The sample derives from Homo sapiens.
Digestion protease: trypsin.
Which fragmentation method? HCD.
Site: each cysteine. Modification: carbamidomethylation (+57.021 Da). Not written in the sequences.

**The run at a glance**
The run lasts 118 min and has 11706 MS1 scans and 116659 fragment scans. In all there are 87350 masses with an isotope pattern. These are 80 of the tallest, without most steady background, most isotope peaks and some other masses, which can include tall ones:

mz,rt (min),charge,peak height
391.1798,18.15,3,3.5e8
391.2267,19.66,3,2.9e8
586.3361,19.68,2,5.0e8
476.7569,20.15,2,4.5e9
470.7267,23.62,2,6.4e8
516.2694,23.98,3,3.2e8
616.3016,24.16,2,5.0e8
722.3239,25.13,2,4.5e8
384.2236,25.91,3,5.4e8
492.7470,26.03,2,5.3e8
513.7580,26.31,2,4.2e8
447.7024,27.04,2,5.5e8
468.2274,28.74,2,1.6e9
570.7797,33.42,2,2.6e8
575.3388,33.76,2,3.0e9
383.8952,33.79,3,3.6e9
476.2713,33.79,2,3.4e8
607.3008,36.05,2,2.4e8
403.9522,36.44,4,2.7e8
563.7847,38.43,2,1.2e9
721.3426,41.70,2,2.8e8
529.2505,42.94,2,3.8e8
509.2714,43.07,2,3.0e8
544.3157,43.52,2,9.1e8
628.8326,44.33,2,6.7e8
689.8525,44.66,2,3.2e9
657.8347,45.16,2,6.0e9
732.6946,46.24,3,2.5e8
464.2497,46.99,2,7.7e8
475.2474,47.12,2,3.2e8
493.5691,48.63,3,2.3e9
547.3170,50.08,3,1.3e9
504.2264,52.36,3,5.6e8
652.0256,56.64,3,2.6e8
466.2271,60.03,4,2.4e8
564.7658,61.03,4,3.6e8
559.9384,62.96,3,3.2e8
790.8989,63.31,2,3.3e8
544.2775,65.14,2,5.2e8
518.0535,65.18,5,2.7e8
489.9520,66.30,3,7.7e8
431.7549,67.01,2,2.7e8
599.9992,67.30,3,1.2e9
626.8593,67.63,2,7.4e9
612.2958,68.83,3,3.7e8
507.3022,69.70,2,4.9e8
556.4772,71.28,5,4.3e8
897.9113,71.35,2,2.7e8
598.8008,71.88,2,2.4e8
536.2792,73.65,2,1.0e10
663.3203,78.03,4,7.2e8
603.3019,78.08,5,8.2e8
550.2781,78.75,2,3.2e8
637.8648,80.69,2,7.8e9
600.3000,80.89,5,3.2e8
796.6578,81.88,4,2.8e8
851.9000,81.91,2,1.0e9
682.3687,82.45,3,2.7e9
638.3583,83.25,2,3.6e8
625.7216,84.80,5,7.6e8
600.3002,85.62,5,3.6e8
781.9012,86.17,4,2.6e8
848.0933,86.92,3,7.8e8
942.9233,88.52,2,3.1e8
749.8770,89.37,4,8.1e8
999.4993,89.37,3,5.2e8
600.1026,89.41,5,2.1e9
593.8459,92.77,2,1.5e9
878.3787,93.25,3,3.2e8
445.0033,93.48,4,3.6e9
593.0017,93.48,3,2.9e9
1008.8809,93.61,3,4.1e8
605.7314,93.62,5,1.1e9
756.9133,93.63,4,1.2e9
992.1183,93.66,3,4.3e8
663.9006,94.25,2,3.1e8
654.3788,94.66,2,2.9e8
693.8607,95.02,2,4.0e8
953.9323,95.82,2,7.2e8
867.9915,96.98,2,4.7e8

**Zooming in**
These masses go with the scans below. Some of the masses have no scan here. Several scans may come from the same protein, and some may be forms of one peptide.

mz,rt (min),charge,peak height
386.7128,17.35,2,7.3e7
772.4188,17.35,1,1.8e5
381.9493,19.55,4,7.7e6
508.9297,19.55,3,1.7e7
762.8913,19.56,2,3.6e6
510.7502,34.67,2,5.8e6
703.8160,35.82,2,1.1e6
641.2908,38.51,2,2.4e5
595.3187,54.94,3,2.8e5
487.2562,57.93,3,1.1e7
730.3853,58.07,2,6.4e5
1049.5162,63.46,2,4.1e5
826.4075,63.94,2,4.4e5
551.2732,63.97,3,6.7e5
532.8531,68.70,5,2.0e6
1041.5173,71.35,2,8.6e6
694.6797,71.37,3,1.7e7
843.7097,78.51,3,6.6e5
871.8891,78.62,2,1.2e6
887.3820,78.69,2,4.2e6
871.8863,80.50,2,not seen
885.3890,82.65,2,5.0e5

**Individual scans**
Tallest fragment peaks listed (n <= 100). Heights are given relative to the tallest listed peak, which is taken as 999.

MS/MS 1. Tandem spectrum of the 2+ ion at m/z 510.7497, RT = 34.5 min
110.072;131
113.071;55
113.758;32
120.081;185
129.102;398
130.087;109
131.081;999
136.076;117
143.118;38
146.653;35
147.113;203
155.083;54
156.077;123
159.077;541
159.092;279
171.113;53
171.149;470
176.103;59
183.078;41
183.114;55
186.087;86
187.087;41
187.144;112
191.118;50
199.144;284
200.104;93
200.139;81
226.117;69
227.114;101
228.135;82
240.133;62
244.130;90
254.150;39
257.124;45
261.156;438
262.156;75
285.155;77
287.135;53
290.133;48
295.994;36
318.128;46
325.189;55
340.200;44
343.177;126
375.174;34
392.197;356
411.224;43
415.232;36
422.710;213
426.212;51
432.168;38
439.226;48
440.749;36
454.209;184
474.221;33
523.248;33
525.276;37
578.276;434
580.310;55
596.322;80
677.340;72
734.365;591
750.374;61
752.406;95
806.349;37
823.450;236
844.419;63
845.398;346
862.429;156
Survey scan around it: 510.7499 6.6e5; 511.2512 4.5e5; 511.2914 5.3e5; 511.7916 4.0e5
Leading candidate: SAQGVWMNK (99%)
Source protein: Mannan-binding lectin serine protease 1 (MASP1, P48740)
Matched peaks: a(2) = 131.081, y(6) = 734.365, b(2) = 159.077, y(2) = 261.156, y(4) = 578.276, y(1)-H2O = 129.102, y(3) = 392.197, y(7)-NH3 = 845.398, W immonium = 159.092, y(1) = 147.113, y(7) = 862.429, internal GVW = 343.177, y(1)-NH3 = 130.087, internal AQ = 200.104, y(2)-NH3 = 244.130, internal QG = 186.087, internal QGV = 285.155, y(5) = 677.340, b(3) = 287.135, internal WM-CO = 290.133, internal WM = 318.128, internal AQG = 257.124, internal WMN = 432.168, y(3)-NH3 = 375.174

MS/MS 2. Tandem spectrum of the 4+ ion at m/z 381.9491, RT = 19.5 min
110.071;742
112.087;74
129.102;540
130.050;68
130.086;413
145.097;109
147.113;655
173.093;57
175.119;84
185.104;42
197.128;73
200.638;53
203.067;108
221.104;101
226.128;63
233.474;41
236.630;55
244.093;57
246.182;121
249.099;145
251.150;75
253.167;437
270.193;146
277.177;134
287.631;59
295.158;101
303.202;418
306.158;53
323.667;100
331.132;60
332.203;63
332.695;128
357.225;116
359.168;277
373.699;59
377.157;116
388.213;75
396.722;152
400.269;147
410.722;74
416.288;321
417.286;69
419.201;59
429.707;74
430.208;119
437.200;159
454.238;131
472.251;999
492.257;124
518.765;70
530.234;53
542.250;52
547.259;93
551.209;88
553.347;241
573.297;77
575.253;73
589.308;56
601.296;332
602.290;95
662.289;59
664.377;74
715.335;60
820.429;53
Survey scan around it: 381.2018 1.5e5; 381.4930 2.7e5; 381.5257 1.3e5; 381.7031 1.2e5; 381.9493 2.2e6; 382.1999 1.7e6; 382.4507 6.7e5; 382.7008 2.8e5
Leading candidate: LRSDENEQHLGVK (99%)
Source protein: Mannan-binding lectin serine protease 1 (MASP1, P48740)
Matched peaks: b(4) = 472.251, H immonium = 110.071, y(1) = 147.113, y(1)-H2O = 129.102, b(2)-NH3 = 253.167, y(3) = 303.202, y(1)-NH3 = 130.086, b(5) = 601.296, y(4) = 416.288, internal RSD = 359.168, y(5) = 553.347, y(7)-H2O^2+ = 396.722, b(2) = 270.193, y(5)^2+ = 277.177, b(4)-H2O = 454.238, y(6)-NH3^2+ = 332.695, y(2) = 246.182, b(3) = 357.225, internal SD = 203.067, a(5) = 573.297, internal HL = 251.150, y(6)-NH3 = 664.377, R-NH3 immonium = 112.087, b(6) = 715.335, y(11)^3+ = 419.201, internal EN = 244.093, b(4)^2+ = 236.630

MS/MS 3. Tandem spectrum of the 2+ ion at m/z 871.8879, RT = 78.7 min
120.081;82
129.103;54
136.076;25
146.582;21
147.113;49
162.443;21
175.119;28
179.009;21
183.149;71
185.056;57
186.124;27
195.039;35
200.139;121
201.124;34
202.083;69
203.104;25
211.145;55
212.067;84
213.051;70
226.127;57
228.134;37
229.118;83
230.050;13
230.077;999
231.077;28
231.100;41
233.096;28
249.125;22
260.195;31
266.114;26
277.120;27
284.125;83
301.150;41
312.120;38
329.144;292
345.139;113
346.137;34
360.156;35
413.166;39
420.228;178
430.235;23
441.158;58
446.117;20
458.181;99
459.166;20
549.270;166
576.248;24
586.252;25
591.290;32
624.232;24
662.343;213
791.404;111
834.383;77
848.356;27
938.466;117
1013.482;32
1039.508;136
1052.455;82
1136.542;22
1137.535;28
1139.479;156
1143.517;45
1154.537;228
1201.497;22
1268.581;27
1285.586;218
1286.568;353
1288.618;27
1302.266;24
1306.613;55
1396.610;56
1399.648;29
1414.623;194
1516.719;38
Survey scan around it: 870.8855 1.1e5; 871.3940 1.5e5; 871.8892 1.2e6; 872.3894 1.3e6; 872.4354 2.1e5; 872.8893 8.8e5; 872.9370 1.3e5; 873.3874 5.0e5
Leading candidate: DNVEMDTFQ[+0.9840]IECLK (99%)
Source protein: Mannan-binding lectin serine protease 1 (MASP1, P48740)
Matched peaks: b(2) = 230.077, b(3) = 329.144, y(9) = 1154.537, y(10) = 1285.586, y(5) = 662.343, y(11) = 1414.623, y(3) = 420.228, y(4) = 549.270, y(8) = 1039.508, y(7) = 938.466, y(6) = 791.404, b(4) = 458.181, b(2)-H2O = 212.067, internal VE = 229.118, F immonium = 120.081, b(2)-NH3 = 213.051, a(2) = 202.083, b(4)-NH3 = 441.158, y(11)-H2O = 1396.610, y(1)-H2O = 129.103, y(1) = 147.113, a(3) = 301.150, b(3)-NH3 = 312.120, internal VEM = 360.156, internal VE-CO = 201.124, y(2) = 260.195, internal FQ[+0.9840] = 277.120, y(9)-H2O = 1136.542, internal TF = 249.125

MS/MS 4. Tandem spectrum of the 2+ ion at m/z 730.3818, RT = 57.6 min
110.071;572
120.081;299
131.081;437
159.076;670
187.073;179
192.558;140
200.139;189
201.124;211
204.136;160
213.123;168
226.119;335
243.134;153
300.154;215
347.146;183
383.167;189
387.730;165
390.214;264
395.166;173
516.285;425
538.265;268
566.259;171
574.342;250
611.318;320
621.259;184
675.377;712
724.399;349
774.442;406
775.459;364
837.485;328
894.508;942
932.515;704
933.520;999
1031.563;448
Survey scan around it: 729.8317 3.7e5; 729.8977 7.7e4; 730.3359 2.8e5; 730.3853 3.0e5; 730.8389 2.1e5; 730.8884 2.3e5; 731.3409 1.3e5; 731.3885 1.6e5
Leading candidate: GELEHGLITFSTR (99%)
Source protein: Mannan-binding lectin serine protease 1 (MASP1, P48740)
Matched peaks: y(8) = 894.508, a(2) = 159.076, H immonium = 110.071, y(9) = 1031.563, y(9)^2+ = 516.285, y(6) = 724.399, y(7) = 837.485, y(5) = 611.318, F immonium = 120.081, a(5) = 538.265, b(3) = 300.154, b(2) = 187.073, b(5) = 566.259, internal EL = 243.134

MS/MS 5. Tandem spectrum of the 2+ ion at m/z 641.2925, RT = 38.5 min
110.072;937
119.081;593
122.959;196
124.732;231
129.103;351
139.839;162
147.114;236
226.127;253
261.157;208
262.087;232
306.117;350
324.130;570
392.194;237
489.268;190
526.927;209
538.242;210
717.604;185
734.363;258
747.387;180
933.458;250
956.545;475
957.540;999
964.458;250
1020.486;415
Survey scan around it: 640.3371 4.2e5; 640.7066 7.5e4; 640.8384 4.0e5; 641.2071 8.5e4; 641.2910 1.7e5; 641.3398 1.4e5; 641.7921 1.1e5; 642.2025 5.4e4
Relative to scan 1, the neutral mass is about 261.09 Da heavier. Shared peaks include scan 1's y(1), y(2), y(3) and y(6).
Leading candidate: TCSAQGVWMNK (99%)
Source protein: Mannan-binding lectin serine protease 1 (MASP1, P48740)
Matched peaks: y(9) = 1020.486, y(1)-H2O = 129.103, y(6) = 734.363, y(8) = 933.458, y(3) = 392.194, y(1) = 147.114, b(2) = 262.087, y(2) = 261.157

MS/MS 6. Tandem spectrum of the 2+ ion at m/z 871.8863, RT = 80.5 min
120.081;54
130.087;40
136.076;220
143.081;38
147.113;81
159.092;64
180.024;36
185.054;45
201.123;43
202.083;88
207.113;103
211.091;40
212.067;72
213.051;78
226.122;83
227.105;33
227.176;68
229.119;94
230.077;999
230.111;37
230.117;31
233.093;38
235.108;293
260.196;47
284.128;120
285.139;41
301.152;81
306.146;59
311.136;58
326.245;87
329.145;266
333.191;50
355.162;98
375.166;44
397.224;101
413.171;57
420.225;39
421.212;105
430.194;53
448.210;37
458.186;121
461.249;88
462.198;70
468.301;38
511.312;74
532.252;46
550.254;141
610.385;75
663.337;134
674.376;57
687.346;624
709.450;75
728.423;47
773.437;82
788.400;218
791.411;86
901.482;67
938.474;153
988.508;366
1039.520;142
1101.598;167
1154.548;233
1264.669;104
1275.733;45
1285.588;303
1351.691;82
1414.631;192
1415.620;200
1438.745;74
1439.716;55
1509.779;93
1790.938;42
Leading candidate: no confident match

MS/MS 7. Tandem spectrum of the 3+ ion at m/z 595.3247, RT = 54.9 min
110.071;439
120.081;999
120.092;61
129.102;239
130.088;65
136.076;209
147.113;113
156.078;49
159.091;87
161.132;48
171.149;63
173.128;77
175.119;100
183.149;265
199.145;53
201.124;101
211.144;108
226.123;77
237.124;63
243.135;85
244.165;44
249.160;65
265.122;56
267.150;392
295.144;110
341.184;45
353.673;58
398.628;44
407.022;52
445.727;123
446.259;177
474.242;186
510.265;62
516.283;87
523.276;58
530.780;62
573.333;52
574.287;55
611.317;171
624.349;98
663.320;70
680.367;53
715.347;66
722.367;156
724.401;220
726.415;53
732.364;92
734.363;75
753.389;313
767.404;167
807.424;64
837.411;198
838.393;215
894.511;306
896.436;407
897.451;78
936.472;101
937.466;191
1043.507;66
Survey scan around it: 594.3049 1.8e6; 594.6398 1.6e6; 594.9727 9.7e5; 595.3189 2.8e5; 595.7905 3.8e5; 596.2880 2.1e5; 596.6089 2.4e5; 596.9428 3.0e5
Against scan 4, this peptide measures about 324.20 Da heavier. Shared peaks include that scan's y(5), y(6), y(8) and y(9)^2+. Shifted by that mass: scan 4's b(3) to 624.349 (b(6) here).
Leading candidate: RAPGELEHGLITFSTR (99%)
Source protein: Mannan-binding lectin serine protease 1 (MASP1, P48740)
Matched peaks: F immonium = 120.081, H immonium = 110.071, b(7) = 753.389, y(8) = 894.511, y(6) = 724.401, b(9)^2+ = 474.242, y(5) = 611.317, b(8)^2+ = 445.727, y(1) = 175.119, b(6) = 624.349, y(9)^2+ = 516.283, b(10)-NH3 = 1043.507, y(4) = 510.265, b(10)^2+ = 530.780

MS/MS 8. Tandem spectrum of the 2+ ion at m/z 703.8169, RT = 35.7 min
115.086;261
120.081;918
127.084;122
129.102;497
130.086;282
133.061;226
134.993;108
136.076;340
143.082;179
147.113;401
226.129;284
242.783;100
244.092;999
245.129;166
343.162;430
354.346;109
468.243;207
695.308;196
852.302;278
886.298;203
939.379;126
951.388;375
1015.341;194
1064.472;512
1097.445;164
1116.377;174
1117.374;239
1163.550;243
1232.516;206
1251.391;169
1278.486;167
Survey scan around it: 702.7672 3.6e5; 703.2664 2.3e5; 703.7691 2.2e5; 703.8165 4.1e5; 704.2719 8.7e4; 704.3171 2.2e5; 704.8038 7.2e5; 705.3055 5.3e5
Leading candidate: DQVLVSCDTGYK with a sodium ion in place of a proton (+21.982 Da); the site is not settled (90%)
Source protein: Mannan-binding lectin serine protease 1 (MASP1, P48740)
Matched peaks: b(2) = 244.092, y(9) = 1064.472, y(1)-H2O = 129.102, b(3) = 343.162, y(1) = 147.113, y(8) = 951.388, Y immonium = 136.076, y(1)-NH3 = 130.086, y(7) = 852.302, y(10) = 1163.550, y(4) = 468.243, parent-NH3^2+ = 695.308, b(10) = 1097.445, b(8) = 939.379

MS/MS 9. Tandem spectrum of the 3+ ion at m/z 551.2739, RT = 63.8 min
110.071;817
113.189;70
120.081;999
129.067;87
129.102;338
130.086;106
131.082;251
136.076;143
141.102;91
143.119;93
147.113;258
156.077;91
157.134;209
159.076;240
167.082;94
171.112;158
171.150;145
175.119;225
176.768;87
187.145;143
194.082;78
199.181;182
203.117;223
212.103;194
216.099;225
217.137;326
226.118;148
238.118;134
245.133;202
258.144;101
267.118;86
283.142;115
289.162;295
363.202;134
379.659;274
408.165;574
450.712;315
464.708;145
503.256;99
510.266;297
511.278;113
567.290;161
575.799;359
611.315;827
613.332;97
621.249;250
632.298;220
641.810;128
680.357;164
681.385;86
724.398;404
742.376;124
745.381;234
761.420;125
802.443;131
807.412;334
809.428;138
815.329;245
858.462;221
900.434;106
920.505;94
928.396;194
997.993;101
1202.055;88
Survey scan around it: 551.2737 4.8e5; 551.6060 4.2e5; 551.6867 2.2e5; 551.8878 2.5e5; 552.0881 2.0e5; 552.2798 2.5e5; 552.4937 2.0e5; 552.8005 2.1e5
Relative to scan 7, the neutral mass is about 132.15 Da lighter. The peaks in common include scan 7's y(1), y(4), y(5) and y(6). Shifted by that mass, divided by the ion's charge: scan 7's b(7) to 621.249 (b(6) here), b(8)^2+ to 379.659 (b(7)^2+ here), b(9)^2+ to 408.165 (b(8)^2+ here), b(10)^2+ to 464.708 (b(9)^2+ here).
Leading candidate: APGELEHGLITFSTR with an aluminium ion in place of three protons (+23.958 Da) (unlocalised) (90%)
Source protein: Mannan-binding lectin serine protease 1 (MASP1, P48740)
Matched peaks: F immonium = 120.081, y(5) = 611.315, H immonium = 110.071, b(8)^2+ = 408.165, y(6) = 724.398, y(4) = 510.266, b(7)^2+ = 379.659, b(6) = 621.249, b(8) = 815.329, y(1) = 175.119, b(9) = 928.396, internal GL = 171.112, b(3) = 226.118, b(9)^2+ = 464.708, y(3) = 363.202, internal GL-CO = 143.119, a(2) = 141.102

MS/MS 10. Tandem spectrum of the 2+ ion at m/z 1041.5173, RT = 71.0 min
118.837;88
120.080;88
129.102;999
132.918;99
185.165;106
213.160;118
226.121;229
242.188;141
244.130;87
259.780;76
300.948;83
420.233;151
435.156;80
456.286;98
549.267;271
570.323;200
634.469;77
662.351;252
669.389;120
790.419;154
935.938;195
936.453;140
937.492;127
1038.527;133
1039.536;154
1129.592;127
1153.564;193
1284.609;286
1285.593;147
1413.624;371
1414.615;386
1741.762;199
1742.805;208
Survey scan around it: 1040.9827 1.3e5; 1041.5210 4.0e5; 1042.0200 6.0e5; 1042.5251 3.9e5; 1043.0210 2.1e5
Compared with scan 3, this peptide measures about 339.26 Da heavier. Shared peaks include that scan's y(3), y(4) and y(5).
Leading candidate: VLKDNVEMDTFQIECLK (99%)
Source protein: Mannan-binding lectin serine protease 1 (MASP1, P48740)
Matched peaks: y(1)-H2O = 129.102, y(11) = 1413.624, y(10) = 1284.609, y(4) = 549.267, y(5) = 662.351, b(5) = 570.323, y(14) = 1741.762, y(9) = 1153.564, y(6) = 790.419, y(8) isotope = 1039.536, y(3) = 420.233, y(2)-H2O = 242.188, y(8) = 1038.527, y(7) = 937.492, b(6) = 669.389, b(2) = 213.160, a(2) = 185.165, b(4) = 456.286, F immonium = 120.080, internal KD = 244.130

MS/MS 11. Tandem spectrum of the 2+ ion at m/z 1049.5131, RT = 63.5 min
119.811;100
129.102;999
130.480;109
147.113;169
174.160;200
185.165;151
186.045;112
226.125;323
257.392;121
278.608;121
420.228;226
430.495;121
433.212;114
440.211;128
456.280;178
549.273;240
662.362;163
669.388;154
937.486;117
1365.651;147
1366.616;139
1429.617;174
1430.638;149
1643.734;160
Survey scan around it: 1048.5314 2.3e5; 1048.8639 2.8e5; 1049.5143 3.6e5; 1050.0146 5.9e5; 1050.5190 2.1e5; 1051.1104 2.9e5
Compared with scan 10, the neutral mass is about 15.99 Da heavier. Recurring here: scan 10's b(4), b(6), y(3), y(4), y(5) and y(7). Moved by the same mass: that scan's y(11) to 1429.617.
Leading candidate: VLKDNVEM[+15.9949]DTFQIECLK (90%)
Source protein: Mannan-binding lectin serine protease 1 (MASP1, P48740)
Matched peaks: y(1)-H2O = 129.102, y(4) = 549.273, y(3) = 420.228, b(4) = 456.280, y(11) = 1429.617, y(1) = 147.113, y(5) = 662.362, b(6) = 669.388, a(2) = 185.165, y(7) = 937.486

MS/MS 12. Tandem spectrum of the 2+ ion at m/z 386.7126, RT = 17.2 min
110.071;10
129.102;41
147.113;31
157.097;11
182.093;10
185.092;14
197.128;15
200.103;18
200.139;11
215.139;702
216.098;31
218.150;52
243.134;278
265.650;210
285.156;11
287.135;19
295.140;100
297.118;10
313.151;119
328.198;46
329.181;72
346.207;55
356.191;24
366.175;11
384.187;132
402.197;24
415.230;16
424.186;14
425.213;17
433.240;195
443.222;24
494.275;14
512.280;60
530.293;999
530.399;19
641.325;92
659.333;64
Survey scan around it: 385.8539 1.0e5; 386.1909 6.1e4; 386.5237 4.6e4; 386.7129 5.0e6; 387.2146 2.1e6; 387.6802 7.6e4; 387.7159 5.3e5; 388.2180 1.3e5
Leading candidate: IEPSQAK (99%)
Source protein: Mannan-binding lectin serine protease 1 (MASP1, P48740)
Matched peaks: y(5) = 530.293, a(2) = 215.139, b(2) = 243.134, y(5)^2+ = 265.650, y(4) = 433.240, internal PSQA = 384.187, internal PSQ = 313.151, internal PSQ-H2O = 295.140, y(6)-H2O = 641.325, y(3)-NH3 = 329.181, y(6) = 659.333, y(5)-H2O = 512.280, y(3) = 346.207, y(2) = 218.150, y(3)-H2O = 328.198, y(1)-H2O = 129.102, internal SQ = 216.098, y(1) = 147.113, internal SQA = 287.135, internal QA = 200.103, y(4)-H2O = 415.230, internal PS = 185.092, y(2)-H2O = 200.139, internal PS-CO = 157.097

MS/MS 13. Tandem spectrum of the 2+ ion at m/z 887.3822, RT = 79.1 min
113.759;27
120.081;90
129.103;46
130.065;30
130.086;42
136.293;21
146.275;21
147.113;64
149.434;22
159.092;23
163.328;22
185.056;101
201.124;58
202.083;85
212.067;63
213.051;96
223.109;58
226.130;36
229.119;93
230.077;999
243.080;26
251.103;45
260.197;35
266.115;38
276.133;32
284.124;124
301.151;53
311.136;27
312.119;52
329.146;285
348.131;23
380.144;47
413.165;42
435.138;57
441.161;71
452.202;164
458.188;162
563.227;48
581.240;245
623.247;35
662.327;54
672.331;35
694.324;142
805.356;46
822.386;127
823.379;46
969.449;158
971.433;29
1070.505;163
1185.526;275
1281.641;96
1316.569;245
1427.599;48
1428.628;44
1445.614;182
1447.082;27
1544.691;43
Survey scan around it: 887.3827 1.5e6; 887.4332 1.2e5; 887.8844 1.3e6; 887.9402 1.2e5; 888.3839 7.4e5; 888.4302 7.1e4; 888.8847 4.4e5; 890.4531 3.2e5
Leading candidate: unassigned

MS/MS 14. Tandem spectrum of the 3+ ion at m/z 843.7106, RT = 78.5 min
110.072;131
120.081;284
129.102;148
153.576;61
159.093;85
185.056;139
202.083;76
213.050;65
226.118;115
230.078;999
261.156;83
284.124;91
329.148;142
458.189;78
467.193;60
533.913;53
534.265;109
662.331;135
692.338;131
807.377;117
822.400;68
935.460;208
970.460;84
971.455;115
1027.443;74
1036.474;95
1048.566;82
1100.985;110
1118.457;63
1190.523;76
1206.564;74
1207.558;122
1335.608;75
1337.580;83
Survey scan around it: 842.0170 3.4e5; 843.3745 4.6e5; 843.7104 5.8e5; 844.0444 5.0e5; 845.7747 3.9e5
Leading candidate: DNVEM[+15.9949]DTFQ[-17.0265]IECLKDGTWSNK (35%); or something unlisted (65%)
Source protein: Mannan-binding lectin serine protease 1 (MASP1, P48740), if the peptide is right
Matched peaks: b(2) = 230.078, F immonium = 120.081, y(8) = 935.460, y(1)-H2O = 129.102, b(3) = 329.148, y(6) = 692.338, y(18)^2+ = 1100.985, y(4) = 534.265, y(17)^2+ = 1036.474, W immonium = 159.093, y(2) = 261.156, b(4) = 458.189, a(2) = 202.083, y(17)-H2O^2+ = 1027.443, b(2)-NH3 = 213.050

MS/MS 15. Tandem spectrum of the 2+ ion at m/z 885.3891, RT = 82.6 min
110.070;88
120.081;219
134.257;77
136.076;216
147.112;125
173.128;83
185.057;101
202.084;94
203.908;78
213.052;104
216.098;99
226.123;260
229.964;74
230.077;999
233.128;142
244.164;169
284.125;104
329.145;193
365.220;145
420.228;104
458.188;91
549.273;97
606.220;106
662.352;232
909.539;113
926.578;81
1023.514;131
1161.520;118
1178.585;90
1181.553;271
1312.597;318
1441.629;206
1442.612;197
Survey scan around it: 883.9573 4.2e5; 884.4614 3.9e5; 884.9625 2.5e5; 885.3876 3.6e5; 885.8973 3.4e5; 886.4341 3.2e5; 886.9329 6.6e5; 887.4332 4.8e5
Relative to scan 3, the neutral mass is about 27.00 Da heavier. Recurring here: that scan's b(2), b(3), b(4), y(1), y(3), y(4) and y(5). Moved by the same mass: scan 3's y(9) to 1181.553, y(10) to 1312.597, y(11) to 1441.629.
Leading candidate: DNVEMDT[+27.9949]FQIECLK (85%); or something unlisted (15%)
Source protein: Mannan-binding lectin serine protease 1 (MASP1, P48740)
Matched peaks: b(2) = 230.077, y(10) = 1312.597, y(9) = 1181.553, y(5) = 662.352, F immonium = 120.081, y(11) = 1441.629, b(3) = 329.145, y(1) = 147.112, b(2)-NH3 = 213.052, y(3) = 420.228, y(4) = 549.273, a(2) = 202.084, b(4) = 458.188

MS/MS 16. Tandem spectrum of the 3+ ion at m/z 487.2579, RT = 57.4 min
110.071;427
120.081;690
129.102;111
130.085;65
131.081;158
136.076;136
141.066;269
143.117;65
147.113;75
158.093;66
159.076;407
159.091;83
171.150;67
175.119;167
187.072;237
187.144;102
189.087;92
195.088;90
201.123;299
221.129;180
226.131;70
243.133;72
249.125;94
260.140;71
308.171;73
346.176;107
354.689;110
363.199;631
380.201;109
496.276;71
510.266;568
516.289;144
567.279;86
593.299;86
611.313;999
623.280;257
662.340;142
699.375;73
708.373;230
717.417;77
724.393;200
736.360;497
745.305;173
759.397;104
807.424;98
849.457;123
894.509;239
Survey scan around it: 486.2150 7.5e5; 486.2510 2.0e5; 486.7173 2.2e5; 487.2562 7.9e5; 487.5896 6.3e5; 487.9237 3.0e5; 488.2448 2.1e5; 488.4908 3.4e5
Same neutral mass as scan 4, in a different charge state and at about the same time. The peaks in common include scan 4's b(2), y(5), y(6), y(8) and y(9)^2+.
Leading candidate: GELEHGLITFSTR (99%)
Source protein: Mannan-binding lectin serine protease 1 (MASP1, P48740)
Matched peaks: y(5) = 611.313, F immonium = 120.081, y(3) = 363.199, y(4) = 510.266, b(7) = 736.360, H immonium = 110.071, a(2) = 159.076, b(6) = 623.280, y(8) = 894.509, b(2) = 187.072, a(7) = 708.373, y(6) = 724.393, internal TF-CO = 221.129, y(1) = 175.119, y(9)^2+ = 516.289, b(8) = 849.457, y(3)-NH3 = 346.176, internal TF = 249.125, internal ST = 189.087, internal HG = 195.088, y(5)-H2O = 593.299, internal HGL = 308.171, internal EL = 243.133, y(1)-NH3 = 158.093

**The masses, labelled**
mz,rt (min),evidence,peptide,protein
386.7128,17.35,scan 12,IEPSQAK,MASP1
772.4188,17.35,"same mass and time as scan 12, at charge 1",IEPSQAK,MASP1
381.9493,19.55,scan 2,LRSDENEQHLGVK,MASP1
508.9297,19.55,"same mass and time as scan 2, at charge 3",LRSDENEQHLGVK,MASP1
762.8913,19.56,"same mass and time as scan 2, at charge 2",LRSDENEQHLGVK,MASP1
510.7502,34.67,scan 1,SAQGVWMNK,MASP1
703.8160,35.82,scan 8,"DQVLVSCDTGYK plus a sodium ion in place of a proton (+21.982 Da), site not determined",MASP1
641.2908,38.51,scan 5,TCSAQGVWMNK,MASP1
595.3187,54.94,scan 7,RAPGELEHGLITFSTR,MASP1
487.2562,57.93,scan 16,GELEHGLITFSTR,MASP1
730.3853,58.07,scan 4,GELEHGLITFSTR,MASP1
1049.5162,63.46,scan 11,VLKDNVEM[+15.9949]DTFQIECLK,MASP1
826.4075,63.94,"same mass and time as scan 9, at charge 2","APGELEHGLITFSTR and an aluminium ion in place of three protons (+23.958 Da), position not fixed by the fragments",MASP1
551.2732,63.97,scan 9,APGELEHGLITFSTR + an aluminium ion in place of three protons (+23.958 Da) (site open),MASP1
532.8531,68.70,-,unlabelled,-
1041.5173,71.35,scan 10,VLKDNVEMDTFQIECLK,MASP1
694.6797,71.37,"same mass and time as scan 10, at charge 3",VLKDNVEMDTFQIECLK,MASP1
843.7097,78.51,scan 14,DNVEM[+15.9949]DTFQ[-17.0265]IECLKDGTWSNK (only a guess),"MASP1, if the peptide is right"
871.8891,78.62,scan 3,DNVEMDTFQ[+0.9840]IECLK,MASP1
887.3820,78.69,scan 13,unlabelled,-
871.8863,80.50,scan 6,unlabelled,-
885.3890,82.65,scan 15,DNVEMDT[+27.9949]FQIECLK,MASP1

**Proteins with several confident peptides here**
- Scans 1, 2, 3, 4, 5, 7, 8, 9, 10, 11, 12, 15 and 16: 10 peptides of Mannan-binding lectin serine protease 1 (MASP1, P48740). These scans cover residues 312-318, 323-351, 368-383, 413-423 and 524-536 of its 699 residues. Scan 14 may belong here too.